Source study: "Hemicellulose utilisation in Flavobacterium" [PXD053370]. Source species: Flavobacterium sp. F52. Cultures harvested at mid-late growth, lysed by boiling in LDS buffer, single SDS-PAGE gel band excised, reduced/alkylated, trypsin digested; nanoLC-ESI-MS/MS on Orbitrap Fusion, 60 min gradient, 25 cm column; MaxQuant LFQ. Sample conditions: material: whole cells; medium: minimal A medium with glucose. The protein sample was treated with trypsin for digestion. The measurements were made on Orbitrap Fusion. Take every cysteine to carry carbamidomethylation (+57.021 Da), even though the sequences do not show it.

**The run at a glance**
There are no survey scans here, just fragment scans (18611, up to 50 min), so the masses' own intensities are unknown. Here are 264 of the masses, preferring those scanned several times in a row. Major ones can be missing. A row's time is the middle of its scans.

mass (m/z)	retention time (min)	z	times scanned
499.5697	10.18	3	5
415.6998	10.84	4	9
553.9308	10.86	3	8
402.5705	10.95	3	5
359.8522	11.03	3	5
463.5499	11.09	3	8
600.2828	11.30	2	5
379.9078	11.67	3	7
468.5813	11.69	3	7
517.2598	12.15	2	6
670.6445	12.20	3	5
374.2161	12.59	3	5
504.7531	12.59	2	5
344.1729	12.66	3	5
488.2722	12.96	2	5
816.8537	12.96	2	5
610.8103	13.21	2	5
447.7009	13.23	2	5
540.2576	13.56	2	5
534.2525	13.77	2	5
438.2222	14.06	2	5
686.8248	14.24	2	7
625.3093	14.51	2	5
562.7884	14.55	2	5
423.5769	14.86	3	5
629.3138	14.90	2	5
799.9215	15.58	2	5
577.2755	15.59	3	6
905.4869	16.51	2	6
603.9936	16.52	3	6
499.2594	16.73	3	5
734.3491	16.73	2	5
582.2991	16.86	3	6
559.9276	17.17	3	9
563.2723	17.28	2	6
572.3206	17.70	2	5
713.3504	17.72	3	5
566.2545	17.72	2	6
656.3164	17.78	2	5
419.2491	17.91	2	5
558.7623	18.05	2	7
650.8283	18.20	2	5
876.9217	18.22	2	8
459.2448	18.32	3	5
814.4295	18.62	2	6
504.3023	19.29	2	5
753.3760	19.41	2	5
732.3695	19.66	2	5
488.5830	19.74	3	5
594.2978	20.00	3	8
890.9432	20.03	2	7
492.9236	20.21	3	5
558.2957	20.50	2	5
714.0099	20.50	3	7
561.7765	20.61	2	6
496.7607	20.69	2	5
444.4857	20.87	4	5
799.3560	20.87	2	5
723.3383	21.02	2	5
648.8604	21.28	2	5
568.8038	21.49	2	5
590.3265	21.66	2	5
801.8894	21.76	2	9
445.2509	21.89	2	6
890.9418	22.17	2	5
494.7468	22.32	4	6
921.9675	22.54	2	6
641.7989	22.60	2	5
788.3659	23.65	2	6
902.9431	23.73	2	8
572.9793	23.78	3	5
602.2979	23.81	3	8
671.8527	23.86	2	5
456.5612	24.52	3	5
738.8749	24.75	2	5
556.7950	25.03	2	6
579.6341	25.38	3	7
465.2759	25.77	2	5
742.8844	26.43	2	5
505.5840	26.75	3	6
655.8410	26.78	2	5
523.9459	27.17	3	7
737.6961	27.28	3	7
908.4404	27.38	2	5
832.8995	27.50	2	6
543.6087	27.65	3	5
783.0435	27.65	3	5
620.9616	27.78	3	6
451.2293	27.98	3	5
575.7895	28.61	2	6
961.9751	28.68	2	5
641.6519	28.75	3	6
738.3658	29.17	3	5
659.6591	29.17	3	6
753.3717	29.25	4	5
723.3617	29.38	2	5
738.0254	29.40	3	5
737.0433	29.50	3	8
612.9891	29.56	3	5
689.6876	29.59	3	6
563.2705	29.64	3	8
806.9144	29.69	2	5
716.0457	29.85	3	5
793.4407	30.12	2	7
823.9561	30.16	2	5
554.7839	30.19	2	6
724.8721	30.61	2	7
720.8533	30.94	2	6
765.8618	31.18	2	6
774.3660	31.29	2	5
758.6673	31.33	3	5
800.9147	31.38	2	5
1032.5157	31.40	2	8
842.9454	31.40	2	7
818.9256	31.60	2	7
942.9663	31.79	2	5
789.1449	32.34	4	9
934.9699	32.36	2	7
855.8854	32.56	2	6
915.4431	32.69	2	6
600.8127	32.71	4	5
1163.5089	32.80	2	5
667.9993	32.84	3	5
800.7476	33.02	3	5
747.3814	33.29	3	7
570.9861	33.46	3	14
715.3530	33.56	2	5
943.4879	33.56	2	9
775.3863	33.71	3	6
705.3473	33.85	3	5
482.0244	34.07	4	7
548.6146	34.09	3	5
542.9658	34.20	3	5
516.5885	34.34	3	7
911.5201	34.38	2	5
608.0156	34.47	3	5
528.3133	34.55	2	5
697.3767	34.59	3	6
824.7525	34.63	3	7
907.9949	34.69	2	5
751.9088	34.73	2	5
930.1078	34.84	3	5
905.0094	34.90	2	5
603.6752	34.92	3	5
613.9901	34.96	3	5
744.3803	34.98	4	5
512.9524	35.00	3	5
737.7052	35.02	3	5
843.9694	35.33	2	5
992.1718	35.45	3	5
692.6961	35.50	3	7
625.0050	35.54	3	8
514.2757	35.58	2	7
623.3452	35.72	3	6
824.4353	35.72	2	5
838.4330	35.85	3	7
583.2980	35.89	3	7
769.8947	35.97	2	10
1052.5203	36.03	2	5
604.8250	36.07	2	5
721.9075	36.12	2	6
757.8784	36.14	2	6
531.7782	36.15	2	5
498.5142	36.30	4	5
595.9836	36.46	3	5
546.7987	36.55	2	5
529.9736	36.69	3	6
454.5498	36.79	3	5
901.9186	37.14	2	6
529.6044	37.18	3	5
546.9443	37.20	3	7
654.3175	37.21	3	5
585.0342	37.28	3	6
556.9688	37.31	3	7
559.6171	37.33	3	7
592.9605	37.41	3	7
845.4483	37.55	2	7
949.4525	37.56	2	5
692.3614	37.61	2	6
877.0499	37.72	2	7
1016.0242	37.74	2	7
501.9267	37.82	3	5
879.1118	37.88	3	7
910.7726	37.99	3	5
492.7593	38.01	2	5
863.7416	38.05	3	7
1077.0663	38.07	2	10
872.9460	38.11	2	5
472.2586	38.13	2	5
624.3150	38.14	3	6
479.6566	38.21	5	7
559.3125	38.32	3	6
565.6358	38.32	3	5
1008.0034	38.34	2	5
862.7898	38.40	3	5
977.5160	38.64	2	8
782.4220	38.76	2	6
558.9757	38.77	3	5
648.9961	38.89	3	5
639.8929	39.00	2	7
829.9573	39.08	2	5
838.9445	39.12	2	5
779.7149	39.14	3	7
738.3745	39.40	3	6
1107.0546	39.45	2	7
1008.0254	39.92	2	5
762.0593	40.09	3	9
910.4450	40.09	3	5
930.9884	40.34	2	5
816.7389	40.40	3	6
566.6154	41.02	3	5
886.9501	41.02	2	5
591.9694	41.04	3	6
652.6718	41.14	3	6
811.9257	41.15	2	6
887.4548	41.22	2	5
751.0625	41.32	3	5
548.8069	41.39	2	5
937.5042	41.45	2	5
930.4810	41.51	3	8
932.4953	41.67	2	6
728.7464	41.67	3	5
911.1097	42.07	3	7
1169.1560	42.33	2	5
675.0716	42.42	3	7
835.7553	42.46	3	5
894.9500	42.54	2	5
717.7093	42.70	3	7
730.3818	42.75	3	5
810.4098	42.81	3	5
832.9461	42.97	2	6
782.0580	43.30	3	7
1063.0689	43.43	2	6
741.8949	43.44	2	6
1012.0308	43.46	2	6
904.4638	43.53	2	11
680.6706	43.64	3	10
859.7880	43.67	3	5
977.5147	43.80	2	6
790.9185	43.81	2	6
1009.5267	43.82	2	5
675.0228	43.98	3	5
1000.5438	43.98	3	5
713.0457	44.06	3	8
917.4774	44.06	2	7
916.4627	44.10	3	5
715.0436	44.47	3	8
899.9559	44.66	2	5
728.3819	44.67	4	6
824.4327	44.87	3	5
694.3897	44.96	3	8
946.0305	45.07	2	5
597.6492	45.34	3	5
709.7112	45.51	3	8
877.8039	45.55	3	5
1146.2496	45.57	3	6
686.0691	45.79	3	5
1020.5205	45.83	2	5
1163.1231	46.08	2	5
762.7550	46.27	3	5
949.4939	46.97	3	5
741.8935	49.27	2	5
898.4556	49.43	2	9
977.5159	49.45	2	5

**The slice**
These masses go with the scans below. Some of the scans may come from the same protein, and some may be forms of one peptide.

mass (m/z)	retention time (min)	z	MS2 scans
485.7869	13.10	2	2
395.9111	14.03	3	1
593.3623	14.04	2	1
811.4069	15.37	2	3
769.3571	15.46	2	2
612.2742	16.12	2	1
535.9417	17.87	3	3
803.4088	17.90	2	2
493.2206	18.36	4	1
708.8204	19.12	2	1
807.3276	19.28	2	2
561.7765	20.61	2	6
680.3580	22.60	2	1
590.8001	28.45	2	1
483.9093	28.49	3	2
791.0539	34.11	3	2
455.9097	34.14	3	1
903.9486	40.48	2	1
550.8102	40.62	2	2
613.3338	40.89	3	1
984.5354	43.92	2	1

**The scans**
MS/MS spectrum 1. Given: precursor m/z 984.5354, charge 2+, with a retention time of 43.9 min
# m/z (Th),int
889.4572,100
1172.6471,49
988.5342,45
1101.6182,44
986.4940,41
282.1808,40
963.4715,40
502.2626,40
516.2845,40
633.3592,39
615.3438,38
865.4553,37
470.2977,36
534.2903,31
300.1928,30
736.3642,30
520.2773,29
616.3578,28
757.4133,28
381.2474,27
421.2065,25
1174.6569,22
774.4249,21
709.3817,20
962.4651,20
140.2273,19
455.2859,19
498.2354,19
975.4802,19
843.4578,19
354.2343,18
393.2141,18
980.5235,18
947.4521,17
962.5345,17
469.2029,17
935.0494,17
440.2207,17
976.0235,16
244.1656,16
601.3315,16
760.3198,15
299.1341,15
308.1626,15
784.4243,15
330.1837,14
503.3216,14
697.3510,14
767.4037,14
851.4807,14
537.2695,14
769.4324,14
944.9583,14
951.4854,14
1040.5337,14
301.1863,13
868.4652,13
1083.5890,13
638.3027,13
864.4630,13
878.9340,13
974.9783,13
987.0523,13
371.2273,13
Annotation: 282.1808: b3-H2O, 300.1928: b3, 371.2273: y3-H2O, 381.2474: b4-H2O, 421.2065: internal SVAY, 470.2977: b5, 615.3438: b6-H2O, 616.3578: y5, 633.3592: b6, 757.4133: y7-NH3, 774.4249: y7, 889.4572: y8, 962.5345: b9-H2O, 976.0235: p-NH3++, 988.5342: y9, 1083.5890: y10-H2O, 1101.6182: y10, 1172.6471: y11
Top hit: VISVAYYALVDASNLEIK [confident]
From: 8-oxo-dGTP diphosphatase (SAMN02927916_1113, A0ABY0LD13, Flavobacterium anhuiense)

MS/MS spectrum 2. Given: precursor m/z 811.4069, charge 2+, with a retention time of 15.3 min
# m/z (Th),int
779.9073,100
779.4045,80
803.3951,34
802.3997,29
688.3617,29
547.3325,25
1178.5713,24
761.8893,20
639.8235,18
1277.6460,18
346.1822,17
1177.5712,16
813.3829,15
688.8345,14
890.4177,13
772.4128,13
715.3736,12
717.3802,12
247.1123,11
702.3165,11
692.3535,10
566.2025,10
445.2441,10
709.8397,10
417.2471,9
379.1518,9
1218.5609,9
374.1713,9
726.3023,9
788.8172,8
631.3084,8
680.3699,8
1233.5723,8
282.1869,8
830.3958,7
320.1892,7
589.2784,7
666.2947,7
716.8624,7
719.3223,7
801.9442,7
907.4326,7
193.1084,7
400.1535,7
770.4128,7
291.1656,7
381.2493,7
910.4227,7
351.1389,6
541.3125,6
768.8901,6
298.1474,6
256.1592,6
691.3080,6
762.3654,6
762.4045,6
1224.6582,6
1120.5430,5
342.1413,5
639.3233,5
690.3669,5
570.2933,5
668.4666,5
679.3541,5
Annotation: 247.1123: b2, 291.1656: y3, 346.1822: b3, 381.2493: b4-CH4SO, 417.2471: a4, 445.2441: b4, 541.3125: y5, 589.2784: y11++, 679.3541: y13-H2O++, 688.3617: y13++, 709.8397: b13++, 715.3736: b7, 761.8893: y14++, 779.4045: p-CH4SO++, 779.9073: p-CH4SO++ isotope, 802.3997: p-H2O++, 813.3829: b8-NH3, 830.3958: b8, 890.4177: y8-NH3, 907.4326: y8, 1120.5430: y10, 1177.5712: y11, 1218.5609: b11
Top hit: VM[+15.9949]VVGNVDNHHLSGK [confident]

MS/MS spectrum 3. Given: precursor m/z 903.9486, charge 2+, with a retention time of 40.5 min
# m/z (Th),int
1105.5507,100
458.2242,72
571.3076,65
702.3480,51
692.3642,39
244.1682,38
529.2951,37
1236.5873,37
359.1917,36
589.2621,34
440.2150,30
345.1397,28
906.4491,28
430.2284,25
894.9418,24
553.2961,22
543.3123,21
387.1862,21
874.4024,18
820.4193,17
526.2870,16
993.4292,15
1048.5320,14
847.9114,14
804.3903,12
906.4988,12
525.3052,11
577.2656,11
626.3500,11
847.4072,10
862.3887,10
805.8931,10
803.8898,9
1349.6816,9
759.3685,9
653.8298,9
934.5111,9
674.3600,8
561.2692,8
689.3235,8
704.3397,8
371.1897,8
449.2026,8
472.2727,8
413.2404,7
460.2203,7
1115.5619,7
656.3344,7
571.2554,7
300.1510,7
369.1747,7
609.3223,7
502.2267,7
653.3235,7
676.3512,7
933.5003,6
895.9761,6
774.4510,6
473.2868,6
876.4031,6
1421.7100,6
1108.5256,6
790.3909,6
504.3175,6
Annotation: 244.1682: y2, 345.1397: internal SGEA, 359.1917: y3, 369.1747: b4-H2O, 371.1897: internal GEAL, 387.1862: b4, 430.2284: a5, 440.2150: b5-H2O, 449.2026: internal YGID, 458.2242: b5, 472.2727: y4, 529.2951: y5, 543.3123: a6, 553.2961: b6-H2O, 571.3076: b6, 692.3642: y6, 702.3480: b7, 759.3685: b8, 803.8898: y15++, 804.3903: y15++ isotope, 820.4193: y7, 847.4072: y16++, 847.9114: y16++ isotope, 874.4024: b9, 894.9418: p-H2O++, 933.5003: y8, 1048.5320: y9, 1105.5507: y10, 1236.5873: y11, 1349.6816: y12
Top hit: LSGEALMGDLQYGIDPK [confident]
From: Uridylate kinase (pyrH, A0AAC9GHZ7, Flavobacterium anhuiense)

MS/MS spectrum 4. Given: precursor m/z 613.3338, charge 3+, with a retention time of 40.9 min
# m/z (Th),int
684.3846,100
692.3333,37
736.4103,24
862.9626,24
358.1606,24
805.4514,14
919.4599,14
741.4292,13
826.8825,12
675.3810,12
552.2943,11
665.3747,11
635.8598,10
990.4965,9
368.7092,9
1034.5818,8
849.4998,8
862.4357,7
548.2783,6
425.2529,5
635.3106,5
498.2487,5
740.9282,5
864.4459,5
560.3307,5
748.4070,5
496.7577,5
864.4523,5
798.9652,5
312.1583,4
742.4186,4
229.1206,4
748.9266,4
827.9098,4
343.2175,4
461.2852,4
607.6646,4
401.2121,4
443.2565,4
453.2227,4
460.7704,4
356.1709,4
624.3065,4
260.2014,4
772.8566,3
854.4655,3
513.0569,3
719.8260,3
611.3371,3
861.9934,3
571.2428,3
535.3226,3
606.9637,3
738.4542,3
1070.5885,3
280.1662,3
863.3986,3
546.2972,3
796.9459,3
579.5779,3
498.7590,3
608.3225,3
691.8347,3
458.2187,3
Annotation: 229.1206: b2, 260.2014: y2, 358.1606: b3, 607.6646: p-NH3+++, 635.8598: y11++, 675.3810: y12-H2O++, 684.3846: y12++, 740.9282: y13++, 796.9459: y14-NH3++, 805.4514: y14++, 862.9626: y15++, 1070.5885: y9
Top hit: IDEIPSLAFDHNLILK [fairly confident]
From: 8-oxo-dGTP diphosphatase (SAMN02927916_1113, A0ABY0LD13, Flavobacterium anhuiense)
Likely also present: FHAPVIAIAGGLGSFEPR [z=3] - 356.1709: b3, 401.2121: y3, 453.2227: b4, 548.2783: y4, 552.2943: b5, 635.3106: y5, 665.3747: b6, 692.3333: y6, 736.4103: b7, 849.4998: b8, 862.4357: y8, 919.4599: y9, 990.4965: y10, 1034.5818: b11

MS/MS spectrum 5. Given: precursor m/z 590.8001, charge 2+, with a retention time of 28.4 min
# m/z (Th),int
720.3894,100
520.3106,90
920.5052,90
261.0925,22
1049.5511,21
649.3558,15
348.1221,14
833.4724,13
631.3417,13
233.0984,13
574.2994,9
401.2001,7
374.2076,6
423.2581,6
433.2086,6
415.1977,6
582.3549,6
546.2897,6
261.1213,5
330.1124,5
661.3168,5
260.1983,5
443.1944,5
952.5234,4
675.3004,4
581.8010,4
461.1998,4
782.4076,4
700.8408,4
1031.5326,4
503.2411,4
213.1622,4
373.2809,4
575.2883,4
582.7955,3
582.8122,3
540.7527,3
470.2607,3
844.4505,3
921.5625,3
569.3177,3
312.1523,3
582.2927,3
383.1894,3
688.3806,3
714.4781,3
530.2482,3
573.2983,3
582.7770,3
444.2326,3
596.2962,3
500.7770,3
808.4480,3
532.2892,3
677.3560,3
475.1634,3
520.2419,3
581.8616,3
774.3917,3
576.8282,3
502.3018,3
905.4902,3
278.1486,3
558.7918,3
Annotation: 233.0984: a2, 260.1983: y2, 261.0925: b2, 261.1213: internal PY, 330.1124: b3-H2O, 348.1221: b3, 374.2076: internal PYI, 401.2001: internal ESIA, 423.2581: y3, 433.2086: a4, 443.1944: b4-H2O, 461.1998: b4, 502.3018: y4-H2O, 520.3106: y4, 581.8010: p-H2O++, 582.2927: p-NH3++, 582.7955: p-NH3++ isotope, 631.3417: y5-H2O, 649.3558: y5, 720.3894: y6, 833.4724: y7, 920.5052: y8, 1031.5326: y9-H2O, 1049.5511: y9
Top hit: MESIAEPYIK [confident]
From: Uridylate kinase (pyrH, A0AAC9GHZ7, Flavobacterium anhuiense)

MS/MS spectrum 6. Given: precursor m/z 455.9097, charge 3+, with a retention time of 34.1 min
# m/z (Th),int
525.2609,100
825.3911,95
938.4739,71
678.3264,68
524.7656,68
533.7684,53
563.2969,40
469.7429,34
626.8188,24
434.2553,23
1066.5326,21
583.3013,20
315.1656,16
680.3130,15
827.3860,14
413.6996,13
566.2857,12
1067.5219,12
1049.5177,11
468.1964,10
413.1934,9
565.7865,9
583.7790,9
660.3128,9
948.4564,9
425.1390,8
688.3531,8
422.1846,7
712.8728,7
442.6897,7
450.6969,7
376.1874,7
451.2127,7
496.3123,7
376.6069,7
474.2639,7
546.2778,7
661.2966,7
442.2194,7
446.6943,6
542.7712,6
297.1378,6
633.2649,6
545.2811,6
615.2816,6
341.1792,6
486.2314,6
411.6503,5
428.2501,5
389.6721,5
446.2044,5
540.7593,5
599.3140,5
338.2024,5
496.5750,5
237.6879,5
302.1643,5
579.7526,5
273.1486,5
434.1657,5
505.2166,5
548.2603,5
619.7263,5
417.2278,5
Annotation: 273.1486: y4-H2O++, 315.1656: internal SVQ, 376.1874: internal LFD, 413.1934: y6++, 417.2278: y3-NH3, 428.2501: b4, 434.2553: y3, 469.7429: y7++, 524.7656: y8-H2O++, 525.2609: y8-NH3++, 533.7684: y8++, 545.2811: y4-H2O, 546.2778: y4-NH3, 563.2969: y4, 583.3013: y9++, 626.8188: y10++, 660.3128: y5-H2O, 661.2966: y5-NH3, 678.3264: y5, 825.3911: y6, 938.4739: y7, 1049.5177: y8-NH3, 1066.5326: y8
Top hit: LSVQLFDEMKR [confident]
From: acetyl-CoA C-acyltransferase (NU08_0371, A0A444W514, Flavobacterium anhuiense)

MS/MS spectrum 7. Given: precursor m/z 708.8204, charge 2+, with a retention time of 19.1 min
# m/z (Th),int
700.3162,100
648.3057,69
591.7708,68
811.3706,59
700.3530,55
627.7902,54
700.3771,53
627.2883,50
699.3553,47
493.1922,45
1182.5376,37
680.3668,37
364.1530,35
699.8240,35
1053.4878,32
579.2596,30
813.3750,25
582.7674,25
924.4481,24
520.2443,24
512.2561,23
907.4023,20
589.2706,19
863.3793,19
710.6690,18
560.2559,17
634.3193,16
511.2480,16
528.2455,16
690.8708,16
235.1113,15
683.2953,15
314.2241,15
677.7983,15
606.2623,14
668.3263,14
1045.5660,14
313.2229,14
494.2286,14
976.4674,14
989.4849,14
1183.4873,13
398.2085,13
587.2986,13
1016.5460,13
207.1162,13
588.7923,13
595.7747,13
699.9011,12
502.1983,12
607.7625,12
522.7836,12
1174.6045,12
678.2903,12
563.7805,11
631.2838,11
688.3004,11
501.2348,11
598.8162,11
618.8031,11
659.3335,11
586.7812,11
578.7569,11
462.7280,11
Annotation: 207.1162: a2, 235.1113: b2, 364.1530: b3, 462.7280: y7++, 493.1922: b4, 494.2286: y4-NH3, 502.1983: b8-NH3++, 511.2480: y4, 582.7674: y9-H2O++, 591.7708: y9++, 606.2623: b5, 627.2883: y10++, 627.7902: y10++ isotope, 631.2838: y5-NH3, 648.3057: y5, 699.8240: p-H2O++, 700.3162: p-NH3++, 811.3706: y6, 924.4481: y7, 1053.4878: y8, 1182.5376: y9, 1183.4873: b9
Top hit: YAEELYHNYSK [confident]
From: Uronate isomerase (uxaC, A0ABY0M246, Flavobacterium anhuiense)

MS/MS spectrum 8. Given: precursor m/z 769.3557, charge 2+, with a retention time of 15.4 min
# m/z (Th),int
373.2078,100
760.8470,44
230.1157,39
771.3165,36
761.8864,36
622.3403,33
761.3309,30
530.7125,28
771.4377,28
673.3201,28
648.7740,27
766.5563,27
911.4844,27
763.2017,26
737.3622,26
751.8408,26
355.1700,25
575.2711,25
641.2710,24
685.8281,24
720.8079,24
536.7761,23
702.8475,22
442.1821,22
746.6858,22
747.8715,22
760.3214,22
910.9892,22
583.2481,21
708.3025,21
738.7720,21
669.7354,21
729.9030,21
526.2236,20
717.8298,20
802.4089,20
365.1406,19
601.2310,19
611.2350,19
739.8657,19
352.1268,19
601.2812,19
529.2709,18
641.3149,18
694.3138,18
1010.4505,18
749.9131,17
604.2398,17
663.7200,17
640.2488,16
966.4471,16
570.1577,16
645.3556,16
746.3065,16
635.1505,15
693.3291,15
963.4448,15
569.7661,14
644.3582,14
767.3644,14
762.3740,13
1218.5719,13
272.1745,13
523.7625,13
Annotation: 373.2078: y3, 529.2709: b5, 575.2711: y5, 583.2481: b11++, 760.8470: p-NH3++, 963.4448: b9
Top hit: GTRVDGVYDSDPEK [tentative]
From: Uridylate kinase (pyrH, A0AAC9GHZ7, Flavobacterium anhuiense), if the peptide is right

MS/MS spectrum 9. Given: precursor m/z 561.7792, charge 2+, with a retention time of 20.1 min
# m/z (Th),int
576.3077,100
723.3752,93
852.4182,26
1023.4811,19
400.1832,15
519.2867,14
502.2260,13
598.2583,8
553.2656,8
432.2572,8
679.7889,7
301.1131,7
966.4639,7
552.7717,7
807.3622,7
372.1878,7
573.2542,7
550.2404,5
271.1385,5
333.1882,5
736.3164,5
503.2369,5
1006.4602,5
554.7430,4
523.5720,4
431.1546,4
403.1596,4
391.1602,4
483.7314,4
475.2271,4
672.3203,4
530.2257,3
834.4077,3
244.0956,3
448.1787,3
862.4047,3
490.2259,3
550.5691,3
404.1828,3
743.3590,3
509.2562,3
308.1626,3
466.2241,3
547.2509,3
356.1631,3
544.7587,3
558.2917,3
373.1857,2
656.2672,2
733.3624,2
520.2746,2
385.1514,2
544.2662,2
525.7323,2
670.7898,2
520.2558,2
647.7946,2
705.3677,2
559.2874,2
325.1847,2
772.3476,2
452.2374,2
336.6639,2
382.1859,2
Annotation: 271.1385: b3, 301.1131: internal GNE, 333.1882: y3, 372.1878: a4, 391.1602: internal NEF, 400.1832: b4, 432.2572: y4, 448.1787: internal GNEF, 475.2271: y9-NH3++, 483.7314: y9++, 503.2369: y10-H2O++, 519.2867: y5, 530.2257: b5-NH3, 547.2509: b5, 552.7717: p-H2O++, 553.2656: p-NH3++, 558.2917: y6-H2O, 559.2874: y6-NH3, 576.3077: y6, 705.3677: y7-H2O, 723.3752: y7, 772.3476: b8-H2O, 834.4077: y8-H2O, 852.4182: y8, 966.4639: y9, 1006.4602: y10-NH3, 1023.4811: y10
Top hit: VGNEFGSVTGR [confident]
From: Adenylosuccinate synthetase (purA, A0A444VXY7, Flavobacterium anhuiense)

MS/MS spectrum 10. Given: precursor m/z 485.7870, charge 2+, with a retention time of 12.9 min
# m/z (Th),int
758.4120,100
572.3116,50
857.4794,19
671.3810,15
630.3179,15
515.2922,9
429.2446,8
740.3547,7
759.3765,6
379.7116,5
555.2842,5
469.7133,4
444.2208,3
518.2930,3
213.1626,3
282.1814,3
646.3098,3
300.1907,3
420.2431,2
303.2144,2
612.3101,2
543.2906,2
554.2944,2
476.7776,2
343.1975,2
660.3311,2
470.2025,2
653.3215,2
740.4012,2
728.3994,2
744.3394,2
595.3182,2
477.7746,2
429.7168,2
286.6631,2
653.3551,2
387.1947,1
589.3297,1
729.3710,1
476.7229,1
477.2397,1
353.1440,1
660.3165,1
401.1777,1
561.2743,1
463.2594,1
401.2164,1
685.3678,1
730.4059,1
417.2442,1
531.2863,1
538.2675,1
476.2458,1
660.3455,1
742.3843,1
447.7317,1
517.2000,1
Annotation: 213.1626: b2, 282.1814: b3-H2O, 286.6631: y5++, 300.1907: b3, 303.2144: y2, 343.1975: internal VSVG, 379.7116: y7++, 401.2164: y3-NH3, 420.2431: y8-H2O++, 429.2446: y8++, 476.7776: p-H2O++, 515.2922: y4, 554.2944: y5-H2O, 555.2842: y5-NH3, 572.3116: y5, 671.3810: y6, 740.4012: y7-H2O, 758.4120: y7, 857.4794: y8
Top hit: IVSVGPDRK [confident]
From: Adenylosuccinate synthetase (purA, A0A444VXY7, Flavobacterium anhuiense)

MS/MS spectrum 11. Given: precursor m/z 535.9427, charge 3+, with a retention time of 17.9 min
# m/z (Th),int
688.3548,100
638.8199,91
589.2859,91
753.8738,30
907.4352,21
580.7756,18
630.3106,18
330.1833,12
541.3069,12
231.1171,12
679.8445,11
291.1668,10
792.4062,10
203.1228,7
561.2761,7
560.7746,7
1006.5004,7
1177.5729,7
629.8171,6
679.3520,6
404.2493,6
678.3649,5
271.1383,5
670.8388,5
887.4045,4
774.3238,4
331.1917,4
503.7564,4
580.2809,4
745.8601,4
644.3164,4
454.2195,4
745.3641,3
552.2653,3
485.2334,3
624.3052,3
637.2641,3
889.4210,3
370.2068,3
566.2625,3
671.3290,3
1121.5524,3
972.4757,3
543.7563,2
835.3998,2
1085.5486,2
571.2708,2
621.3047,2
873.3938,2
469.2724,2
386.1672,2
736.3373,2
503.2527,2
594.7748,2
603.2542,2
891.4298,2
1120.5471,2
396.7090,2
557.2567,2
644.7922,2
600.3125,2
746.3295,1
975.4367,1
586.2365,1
Compared with scan 2, this peptide measures about 15.99 Da lighter. The peaks in common include that scan's y3, y5, y8, y10, y11, y11++ and y13++. Shifted by that mass: that scan's b2 to 231.1171, b3 to 330.1833.
Annotation: 203.1228: a2, 231.1171: b2, 271.1383: internal VGN, 291.1668: y3, 330.1833: b3, 370.2068: internal VVGN, 386.1672: internal GNVD, 396.7090: y7++, 404.2493: y4, 454.2195: y8++, 503.7564: y9++, 541.3069: y5, 552.2653: y10-NH3++, 560.7746: y10++, 561.2761: y10++ isotope, 580.2809: y11-H2O++, 580.7756: y11-NH3++, 589.2859: y11++, 600.3125: b6, 629.8171: y12-H2O++, 630.3106: y12-NH3++, 638.8199: y12++, 678.3649: y6, 679.3520: y13-H2O++, 679.8445: y13-NH3++, 688.3548: y13++, 745.3641: y14-NH3++, 745.8601: y14-NH3++ isotope, 753.8738: y14++, 792.4062: y7, 889.4210: y8-H2O, 907.4352: y8, 1006.5004: y9, 1120.5471: y10, 1177.5729: y11
Top hit: VMVVGNVDNHHLSGK [confident]

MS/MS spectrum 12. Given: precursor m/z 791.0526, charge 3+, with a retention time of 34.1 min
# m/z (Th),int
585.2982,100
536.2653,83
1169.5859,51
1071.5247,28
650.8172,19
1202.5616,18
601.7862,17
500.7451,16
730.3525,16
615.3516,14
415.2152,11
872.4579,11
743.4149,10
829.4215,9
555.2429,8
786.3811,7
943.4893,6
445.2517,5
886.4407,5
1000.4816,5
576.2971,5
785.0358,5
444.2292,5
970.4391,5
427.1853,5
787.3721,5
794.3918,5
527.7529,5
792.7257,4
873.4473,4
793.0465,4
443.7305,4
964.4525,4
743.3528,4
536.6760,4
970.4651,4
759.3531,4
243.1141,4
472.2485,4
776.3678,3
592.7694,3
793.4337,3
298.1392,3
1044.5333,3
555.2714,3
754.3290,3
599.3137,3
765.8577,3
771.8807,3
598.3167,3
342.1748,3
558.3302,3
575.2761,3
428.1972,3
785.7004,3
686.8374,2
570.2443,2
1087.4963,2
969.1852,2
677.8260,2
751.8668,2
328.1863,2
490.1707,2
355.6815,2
Annotation: 298.1392: internal PEA, 342.1748: internal VGNA, 415.2152: b7++, 443.7305: b8++, 445.2517: y4, 472.2485: y9++, 500.7451: b9++, 527.7529: b10-NH3++, 536.2653: b10++, 555.2429: internal PEAEQ, 558.3302: y5, 576.2971: y11-H2O++, 585.2982: y11++, 599.3137: b5, 601.7862: b11++, 615.3516: y6, 650.8172: y12++, 677.8260: y13-NH3++, 730.3525: b6, 743.3528: y14++, 743.4149: y7, 829.4215: b7, 872.4579: y8, 886.4407: b8, 943.4893: y9, 1000.4816: b9, 1071.5247: b10, 1169.5859: y11, 1202.5616: b11
Top hit: RIDDVMVGNAMPEAEQGLNVGR [confident]
From: acetyl-CoA C-acyltransferase (NU08_0371, A0A444W514, Flavobacterium anhuiense)

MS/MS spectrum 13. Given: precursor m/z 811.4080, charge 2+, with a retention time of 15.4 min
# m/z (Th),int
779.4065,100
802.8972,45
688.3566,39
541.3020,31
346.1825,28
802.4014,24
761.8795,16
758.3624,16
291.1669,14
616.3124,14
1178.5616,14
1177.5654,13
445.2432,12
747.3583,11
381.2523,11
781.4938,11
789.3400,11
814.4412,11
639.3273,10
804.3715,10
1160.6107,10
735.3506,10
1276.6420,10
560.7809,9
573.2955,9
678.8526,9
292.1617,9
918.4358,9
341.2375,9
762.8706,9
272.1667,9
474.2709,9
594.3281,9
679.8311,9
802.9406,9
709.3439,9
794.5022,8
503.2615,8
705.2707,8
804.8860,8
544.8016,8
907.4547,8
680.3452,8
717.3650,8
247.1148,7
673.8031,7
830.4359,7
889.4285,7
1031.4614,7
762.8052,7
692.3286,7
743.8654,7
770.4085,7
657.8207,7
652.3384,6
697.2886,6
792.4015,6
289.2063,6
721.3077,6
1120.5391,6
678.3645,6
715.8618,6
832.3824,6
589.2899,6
Same precursor as scan 2 and at about the same time. The peaks in common include that scan's b4, y3, y5, y10, y11, y11++, y13++ and y14++.
Annotation: 247.1148: b2, 291.1669: y3, 346.1825: b3, 381.2523: b4-CH4SO, 445.2432: b4, 541.3020: y5, 560.7809: y10++, 589.2899: y11++, 616.3124: b6, 657.8207: b12-NH3++, 678.3645: y6, 679.8311: y13-NH3++, 688.3566: y13++, 761.8795: y14++, 779.4065: p-CH4SO++, 792.4015: y7, 802.4014: p-H2O++, 802.8972: p-NH3++, 889.4285: y8-H2O, 907.4547: y8, 1120.5391: y10, 1177.5654: y11, 1178.5616: y11 isotope, 1276.6420: y12
Top hit: VM[+15.9949]VVGNVDNHHLSGK [confident]

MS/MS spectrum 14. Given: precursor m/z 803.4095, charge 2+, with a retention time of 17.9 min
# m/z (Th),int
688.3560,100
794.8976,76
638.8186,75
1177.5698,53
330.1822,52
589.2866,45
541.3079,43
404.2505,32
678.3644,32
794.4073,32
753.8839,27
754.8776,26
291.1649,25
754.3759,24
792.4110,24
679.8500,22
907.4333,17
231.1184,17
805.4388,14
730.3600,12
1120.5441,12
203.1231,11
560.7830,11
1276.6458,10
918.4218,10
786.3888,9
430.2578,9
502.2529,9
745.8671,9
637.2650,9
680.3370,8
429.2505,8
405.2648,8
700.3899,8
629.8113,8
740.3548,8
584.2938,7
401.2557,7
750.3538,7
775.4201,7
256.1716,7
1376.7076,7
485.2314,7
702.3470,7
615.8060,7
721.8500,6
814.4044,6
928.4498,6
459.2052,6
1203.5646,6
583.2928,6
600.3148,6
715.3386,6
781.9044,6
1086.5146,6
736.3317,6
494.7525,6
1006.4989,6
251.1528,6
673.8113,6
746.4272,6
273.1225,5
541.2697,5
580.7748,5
The same neutral mass as scan 11, at another charge and at about the same time. Recurring here: that scan's y9, y10, y10++, y11, y11++, y12++, y13++ and y14++.
Annotation: 203.1231: a2, 231.1184: b2, 291.1649: y3, 330.1822: b3, 401.2557: a4, 404.2505: y4, 429.2505: b4, 494.7525: y9-H2O++, 502.2529: internal NHHL, 541.3079: y5, 560.7830: y10++, 580.7748: y11-NH3++, 583.2928: b6-NH3, 589.2866: y11++, 600.3148: b6, 629.8113: y12-H2O++, 638.8186: y12++, 678.3644: y6, 679.8500: y13-NH3++, 688.3560: y13++, 721.8500: b14-NH3++, 730.3600: b14++, 753.8839: y14++, 792.4110: y7, 794.4073: p-H2O++, 794.8976: p-NH3++, 814.4044: b8, 907.4333: y8, 928.4498: b9, 1006.4989: y9, 1120.5441: y10, 1177.5698: y11, 1276.6458: y12
Top hit: VMVVGNVDNHHLSGK [confident]

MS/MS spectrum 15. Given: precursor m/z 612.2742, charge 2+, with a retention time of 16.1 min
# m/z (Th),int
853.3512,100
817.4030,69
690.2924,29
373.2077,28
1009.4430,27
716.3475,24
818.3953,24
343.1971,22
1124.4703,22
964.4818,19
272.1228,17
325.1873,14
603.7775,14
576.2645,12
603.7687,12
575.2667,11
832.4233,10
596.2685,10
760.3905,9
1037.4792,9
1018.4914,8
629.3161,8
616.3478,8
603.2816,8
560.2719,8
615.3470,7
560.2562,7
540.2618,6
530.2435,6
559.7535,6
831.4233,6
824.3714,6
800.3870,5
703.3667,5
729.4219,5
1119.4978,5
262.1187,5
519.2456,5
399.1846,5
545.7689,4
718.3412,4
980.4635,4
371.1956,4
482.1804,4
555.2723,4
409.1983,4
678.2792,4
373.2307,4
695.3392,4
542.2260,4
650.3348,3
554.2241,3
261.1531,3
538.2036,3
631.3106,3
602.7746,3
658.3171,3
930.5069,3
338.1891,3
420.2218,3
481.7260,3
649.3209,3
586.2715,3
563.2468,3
Annotation: 272.1228: b3, 343.1971: a4, 371.1956: b4, 373.2077: y3, 554.2241: y10-NH3++, 575.2667: y5, 690.2924: y6, 853.3512: y7, 1009.4430: y9, 1124.4703: y10
Top hit: VDGVYDSDPEK [confident]
From: Uridylate kinase (pyrH, A0AAC9GHZ7, Flavobacterium anhuiense)
Likely also present: NAGYTSVMSHR [z=2] - 629.3161: y5, 716.3475: y6, 980.4635: y8, 1037.4792: y9

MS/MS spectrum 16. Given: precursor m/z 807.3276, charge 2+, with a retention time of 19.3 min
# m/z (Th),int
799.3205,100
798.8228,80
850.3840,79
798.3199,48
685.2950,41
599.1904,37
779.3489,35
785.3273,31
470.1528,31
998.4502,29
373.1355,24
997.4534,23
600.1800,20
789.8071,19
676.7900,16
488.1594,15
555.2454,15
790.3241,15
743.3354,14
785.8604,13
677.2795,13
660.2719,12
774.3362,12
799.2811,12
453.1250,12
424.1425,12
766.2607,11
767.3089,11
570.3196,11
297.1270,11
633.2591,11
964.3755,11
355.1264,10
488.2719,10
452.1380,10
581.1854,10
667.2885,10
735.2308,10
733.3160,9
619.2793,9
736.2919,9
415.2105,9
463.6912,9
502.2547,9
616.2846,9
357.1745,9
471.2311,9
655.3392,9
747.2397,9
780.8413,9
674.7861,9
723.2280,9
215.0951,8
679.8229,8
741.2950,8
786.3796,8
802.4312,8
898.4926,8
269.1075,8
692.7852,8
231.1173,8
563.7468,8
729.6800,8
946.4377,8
Annotation: 269.1075: internal HM, 355.1264: b3-H2O, 373.1355: b3, 415.2105: y3, 470.1528: b4-H2O, 488.1594: b4, 555.2454: y9-NH3++, 563.7468: y9++, 599.1904: b5-H2O, 600.1800: b5-NH3, 616.2846: y5, 685.2950: y11++, 747.2397: b6-NH3, 779.3489: y6, 798.3199: p-H2O++, 798.8228: p-NH3++, 799.3205: p-NH3++ isotope, 850.3840: y7, 997.4534: y8, 998.4502: y8 isotope
Top hit: EDQDEFAYNSHMK [confident]
From: acetyl-CoA C-acyltransferase (NU08_0371, A0A444W514, Flavobacterium anhuiense)

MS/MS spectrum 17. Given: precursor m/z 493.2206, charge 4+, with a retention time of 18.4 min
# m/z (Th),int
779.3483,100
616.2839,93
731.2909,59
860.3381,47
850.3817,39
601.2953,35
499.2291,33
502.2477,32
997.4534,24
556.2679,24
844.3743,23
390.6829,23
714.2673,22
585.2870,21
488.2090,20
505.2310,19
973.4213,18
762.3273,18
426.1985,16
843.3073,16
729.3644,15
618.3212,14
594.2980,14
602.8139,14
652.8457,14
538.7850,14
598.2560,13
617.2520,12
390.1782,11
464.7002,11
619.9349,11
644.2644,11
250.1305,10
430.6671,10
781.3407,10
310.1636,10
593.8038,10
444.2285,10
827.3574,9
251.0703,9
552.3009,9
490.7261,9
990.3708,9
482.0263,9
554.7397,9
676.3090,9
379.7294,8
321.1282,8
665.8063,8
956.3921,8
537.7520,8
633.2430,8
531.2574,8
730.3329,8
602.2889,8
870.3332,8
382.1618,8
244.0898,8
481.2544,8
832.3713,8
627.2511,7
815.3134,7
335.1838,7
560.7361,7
Compared with scan 16, the neutral mass is about 356.21 Da heavier. Shared peaks include scan 16's y5, y6, y7 and y8. Moved by the same mass: scan 16's b4 to 844.3743 (b7 here).
Annotation: 244.0898: internal DQ, 390.1782: y6++, 488.2090: internal SRED, 490.7261: y8-NH3++, 499.2291: y8++, 502.2477: y4, 554.7397: y9-H2O++, 601.2953: b5, 616.2839: y5, 762.3273: y6-NH3, 779.3483: y6, 827.3574: b7-NH3, 832.3713: y7-H2O, 844.3743: b7, 850.3817: y7, 956.3921: b8-NH3, 973.4213: b8, 997.4534: y8
Top hit: ISREDQDEFAYNSHMK [confident]
From: acetyl-CoA C-acyltransferase (NU08_0371, A0A444W514, Flavobacterium anhuiense)

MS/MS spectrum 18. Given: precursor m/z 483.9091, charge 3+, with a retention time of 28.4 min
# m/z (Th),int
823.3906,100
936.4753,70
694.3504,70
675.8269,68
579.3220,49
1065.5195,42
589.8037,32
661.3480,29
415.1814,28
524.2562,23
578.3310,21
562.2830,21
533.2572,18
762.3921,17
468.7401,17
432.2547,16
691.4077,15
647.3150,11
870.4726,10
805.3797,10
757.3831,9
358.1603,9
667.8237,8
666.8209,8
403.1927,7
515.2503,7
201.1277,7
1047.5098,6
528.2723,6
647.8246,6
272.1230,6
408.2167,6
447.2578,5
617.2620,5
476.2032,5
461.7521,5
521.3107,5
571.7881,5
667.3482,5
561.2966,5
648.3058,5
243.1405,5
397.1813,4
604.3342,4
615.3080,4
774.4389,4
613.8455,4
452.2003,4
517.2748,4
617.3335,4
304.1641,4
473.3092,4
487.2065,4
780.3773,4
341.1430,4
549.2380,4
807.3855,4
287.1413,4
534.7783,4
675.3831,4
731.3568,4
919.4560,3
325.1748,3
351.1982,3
Annotation: 272.1230: b3, 304.1641: y2, 358.1603: internal DIE, 403.1927: y6-H2O++, 415.1814: internal GDIE, 432.2547: y3, 468.7401: y7++, 524.2562: y8-H2O++, 533.2572: y8++, 579.3220: y4, 589.8037: y9++, 647.3150: y10++, 666.8209: y11-H2O++, 675.8269: y11++, 694.3504: y5, 805.3797: y6-H2O, 823.3906: y6, 919.4560: y7-NH3, 936.4753: y7, 1047.5098: y8-H2O, 1065.5195: y8
Top hit: VGDIELEDFKER [confident]
From: Adenylosuccinate synthetase (purA, A0A444VXY7, Flavobacterium anhuiense)

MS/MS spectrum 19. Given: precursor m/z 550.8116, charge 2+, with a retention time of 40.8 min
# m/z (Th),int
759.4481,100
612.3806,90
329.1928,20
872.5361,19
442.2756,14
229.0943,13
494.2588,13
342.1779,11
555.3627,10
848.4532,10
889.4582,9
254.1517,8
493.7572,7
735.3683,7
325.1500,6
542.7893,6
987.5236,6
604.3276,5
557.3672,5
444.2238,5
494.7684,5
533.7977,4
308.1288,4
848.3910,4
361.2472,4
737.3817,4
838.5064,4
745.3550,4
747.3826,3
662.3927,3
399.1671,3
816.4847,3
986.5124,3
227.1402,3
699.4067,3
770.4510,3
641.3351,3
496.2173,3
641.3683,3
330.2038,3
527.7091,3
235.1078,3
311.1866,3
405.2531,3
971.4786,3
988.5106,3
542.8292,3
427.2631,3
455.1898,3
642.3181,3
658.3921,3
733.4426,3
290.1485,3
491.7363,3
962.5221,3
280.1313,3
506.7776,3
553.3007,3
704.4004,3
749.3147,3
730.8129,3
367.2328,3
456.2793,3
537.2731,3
Annotation: 229.0943: b2, 325.1500: b3-NH3, 329.1928: y3, 342.1779: b3, 442.2756: y4, 555.3627: y5, 612.3806: y6, 641.3351: b6-H2O, 642.3181: b6-NH3, 759.4481: y7, 872.5361: y8
Top hit: NNLFGLIPGR [leaning]; else NNLFGLLPGR [doubtful]
From: thioredoxin-dependent peroxiredoxin (NU08_4375, A0A444VSL1, Flavobacterium anhuiense)

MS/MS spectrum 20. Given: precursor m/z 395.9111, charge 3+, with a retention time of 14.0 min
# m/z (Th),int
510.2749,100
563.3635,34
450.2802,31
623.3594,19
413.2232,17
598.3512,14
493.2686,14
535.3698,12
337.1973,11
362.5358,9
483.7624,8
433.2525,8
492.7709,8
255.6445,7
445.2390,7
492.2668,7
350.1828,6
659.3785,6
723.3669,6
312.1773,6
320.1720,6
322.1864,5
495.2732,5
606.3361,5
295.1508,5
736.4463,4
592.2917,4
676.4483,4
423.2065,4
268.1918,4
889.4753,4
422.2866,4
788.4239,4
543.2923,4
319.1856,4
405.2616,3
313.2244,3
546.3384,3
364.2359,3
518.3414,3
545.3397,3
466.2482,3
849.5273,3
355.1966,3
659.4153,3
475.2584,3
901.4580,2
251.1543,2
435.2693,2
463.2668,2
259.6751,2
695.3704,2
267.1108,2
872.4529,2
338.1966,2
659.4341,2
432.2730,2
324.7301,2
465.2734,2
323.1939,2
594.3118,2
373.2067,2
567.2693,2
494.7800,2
Annotation: 255.6445: y4++, 295.1508: y2-NH3, 312.1773: y2, 319.1856: b3-H2O, 320.1720: b3-NH3, 322.1864: internal AHL, 337.1973: b3, 364.2359: internal HLI, 413.2232: y3, 422.2866: a4, 432.2730: b4-H2O, 433.2525: b4-NH3, 435.2693: internal AHLI, 450.2802: b4, 492.2668: y4-H2O, 510.2749: y4, 535.3698: a5, 546.3384: b5-NH3, 563.3635: b5, 606.3361: y5-NH3, 623.3594: y5, 659.4153: b6-NH3, 676.4483: b6, 736.4463: y6, 849.5273: y7
Top hit: KAHLILPTHR [confident]
From: Adenylosuccinate synthetase (purA, A0A444VXY7, Flavobacterium anhuiense)

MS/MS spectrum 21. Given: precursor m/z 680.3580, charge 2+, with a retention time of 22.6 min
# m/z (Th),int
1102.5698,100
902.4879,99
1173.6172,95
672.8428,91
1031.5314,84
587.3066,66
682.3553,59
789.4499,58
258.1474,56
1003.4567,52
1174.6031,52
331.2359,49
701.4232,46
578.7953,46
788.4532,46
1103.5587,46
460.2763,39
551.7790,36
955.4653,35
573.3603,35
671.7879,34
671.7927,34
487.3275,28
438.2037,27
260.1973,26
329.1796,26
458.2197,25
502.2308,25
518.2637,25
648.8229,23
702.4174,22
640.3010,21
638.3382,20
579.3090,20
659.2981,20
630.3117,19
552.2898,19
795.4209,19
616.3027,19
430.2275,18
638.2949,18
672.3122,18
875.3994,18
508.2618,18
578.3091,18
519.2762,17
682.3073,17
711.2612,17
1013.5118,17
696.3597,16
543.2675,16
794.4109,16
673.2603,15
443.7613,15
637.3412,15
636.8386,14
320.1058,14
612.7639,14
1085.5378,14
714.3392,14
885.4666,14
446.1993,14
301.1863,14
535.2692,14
Annotation: 258.1474: b3, 260.1973: y2, 301.1863: a4, 329.1796: b4, 331.2359: y3, 430.2275: a5, 458.2197: b5, 460.2763: y4, 543.2675: y10-NH3++, 573.3603: y5, 578.3091: y11-H2O++, 578.7953: y11-NH3++, 587.3066: y11++, 636.8386: y12++, 637.3412: y12++ isotope, 659.2981: b7, 701.4232: y6, 788.4532: y7, 885.4666: y8-NH3, 902.4879: y8, 1013.5118: y9-H2O, 1031.5314: y9, 1085.5378: y10-NH3, 1102.5698: y10, 1173.6172: y11
Top hit: SVAAENSQLEALK [fairly confident]; else SVAAENSQIEALK [doubtful]
From: SprD (NU08_2865, A0A444VWN6, Flavobacterium anhuiense)

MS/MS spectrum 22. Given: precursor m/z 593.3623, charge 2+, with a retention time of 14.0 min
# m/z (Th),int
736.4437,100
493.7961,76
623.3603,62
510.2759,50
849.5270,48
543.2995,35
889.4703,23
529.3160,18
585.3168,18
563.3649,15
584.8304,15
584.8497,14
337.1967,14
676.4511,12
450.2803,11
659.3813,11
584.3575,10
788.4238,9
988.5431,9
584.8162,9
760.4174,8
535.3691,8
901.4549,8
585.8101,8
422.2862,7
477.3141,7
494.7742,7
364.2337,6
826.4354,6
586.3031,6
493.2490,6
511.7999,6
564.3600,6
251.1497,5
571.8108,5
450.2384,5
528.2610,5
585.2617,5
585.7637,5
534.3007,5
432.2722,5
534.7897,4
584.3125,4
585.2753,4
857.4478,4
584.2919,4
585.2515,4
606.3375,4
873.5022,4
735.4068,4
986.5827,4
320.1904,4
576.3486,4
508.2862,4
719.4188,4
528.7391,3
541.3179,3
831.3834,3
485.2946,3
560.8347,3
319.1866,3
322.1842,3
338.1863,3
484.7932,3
Same neutral mass as scan 20, at another charge and at about the same time. Shared peaks include scan 20's b3, b4, b5, b6, y4, y5, y6 and y7.
Annotation: 251.1497: internal HL, 319.1866: b3-H2O, 322.1842: internal AHL, 337.1967: b3, 364.2337: internal HLI, 422.2862: a4, 432.2722: b4-H2O, 450.2803: b4, 477.3141: internal HLIL, 484.7932: y8-H2O++, 485.2946: y8-H2O++ isotope, 493.2490: y4-NH3, 493.7961: y8++, 510.2759: y4, 529.3160: y9++, 535.3691: a5, 563.3649: b5, 584.3575: p-H2O++, 584.8497: p-NH3++, 606.3375: y5-NH3, 623.3603: y5, 676.4511: b6, 719.4188: y6-NH3, 736.4437: y6, 849.5270: y7, 986.5827: y8
Top hit: KAHLILPTHR [confident]
From: Adenylosuccinate synthetase (purA, A0A444VXY7, Flavobacterium anhuiense)

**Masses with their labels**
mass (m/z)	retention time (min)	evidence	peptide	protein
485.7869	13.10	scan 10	IVSVGPDRK	purA
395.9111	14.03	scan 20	KAHLILPTHR	purA
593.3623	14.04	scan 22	KAHLILPTHR	purA
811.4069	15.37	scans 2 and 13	VM[+15.9949]VVGNVDNHHLSGK	-
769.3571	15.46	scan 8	GTRVDGVYDSDPEK (uncertain)	pyrH, if the peptide is right
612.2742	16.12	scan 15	VDGVYDSDPEK	pyrH
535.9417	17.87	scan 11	VMVVGNVDNHHLSGK	-
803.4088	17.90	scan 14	VMVVGNVDNHHLSGK	-
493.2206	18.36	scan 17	ISREDQDEFAYNSHMK	acetyl-CoA C-acyltransferase (A0A444W514)
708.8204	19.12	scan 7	YAEELYHNYSK	uxaC
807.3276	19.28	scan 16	EDQDEFAYNSHMK	acetyl-CoA C-acyltransferase (A0A444W514)
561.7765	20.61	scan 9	VGNEFGSVTGR	purA
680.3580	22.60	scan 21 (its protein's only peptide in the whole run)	SVAAENSQLEALK	SprD (A0A444VWN6) (rests on one peptide)
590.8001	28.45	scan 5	MESIAEPYIK	pyrH
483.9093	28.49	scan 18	VGDIELEDFKER	purA
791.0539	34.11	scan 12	RIDDVMVGNAMPEAEQGLNVGR	acetyl-CoA C-acyltransferase (A0A444W514)
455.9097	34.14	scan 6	LSVQLFDEMKR	acetyl-CoA C-acyltransferase (A0A444W514)
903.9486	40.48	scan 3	LSGEALMGDLQYGIDPK	pyrH
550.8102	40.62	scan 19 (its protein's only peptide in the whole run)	NNLFGLIPGR (I or L uncertain)	thioredoxin-dependent peroxiredoxin (A0A444VSL1) (rests on one peptide)
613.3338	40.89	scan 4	IDEIPSLAFDHNLILK	8-oxo-dGTP diphosphatase (A0ABY0LD13)
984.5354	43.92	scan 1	VISVAYYALVDASNLEIK	8-oxo-dGTP diphosphatase (A0ABY0LD13)

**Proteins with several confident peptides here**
- Scans 1 and 4: 2 peptides of 8-oxo-dGTP diphosphatase (SAMN02927916_1113, A0ABY0LD13, Flavobacterium anhuiense). These scans cover residues 89-106 and 119-134 of its 230 residues.
- Scans 3, 5 and 15: 3 peptides of Uridylate kinase (pyrH, A0AAC9GHZ7, Flavobacterium anhuiense). These scans cover residues 10-26, 104-113 and 161-171 of its 235 residues. Scan 8 may belong here too.
- Scans 6, 12, 16 and 17: 4 peptides of acetyl-CoA C-acyltransferase (NU08_0371, A0A444W514, Flavobacterium anhuiense). These scans cover residues 49-70, 162-177 and 358-368 of its 393 residues.
- Scans 9, 10, 18, 20 and 22: 4 peptides of Adenylosuccinate synthetase (purA, A0A444VXY7, Flavobacterium anhuiense). These scans cover residues 102-111, 148-159, 293-303 and 410-418 of its 423 residues.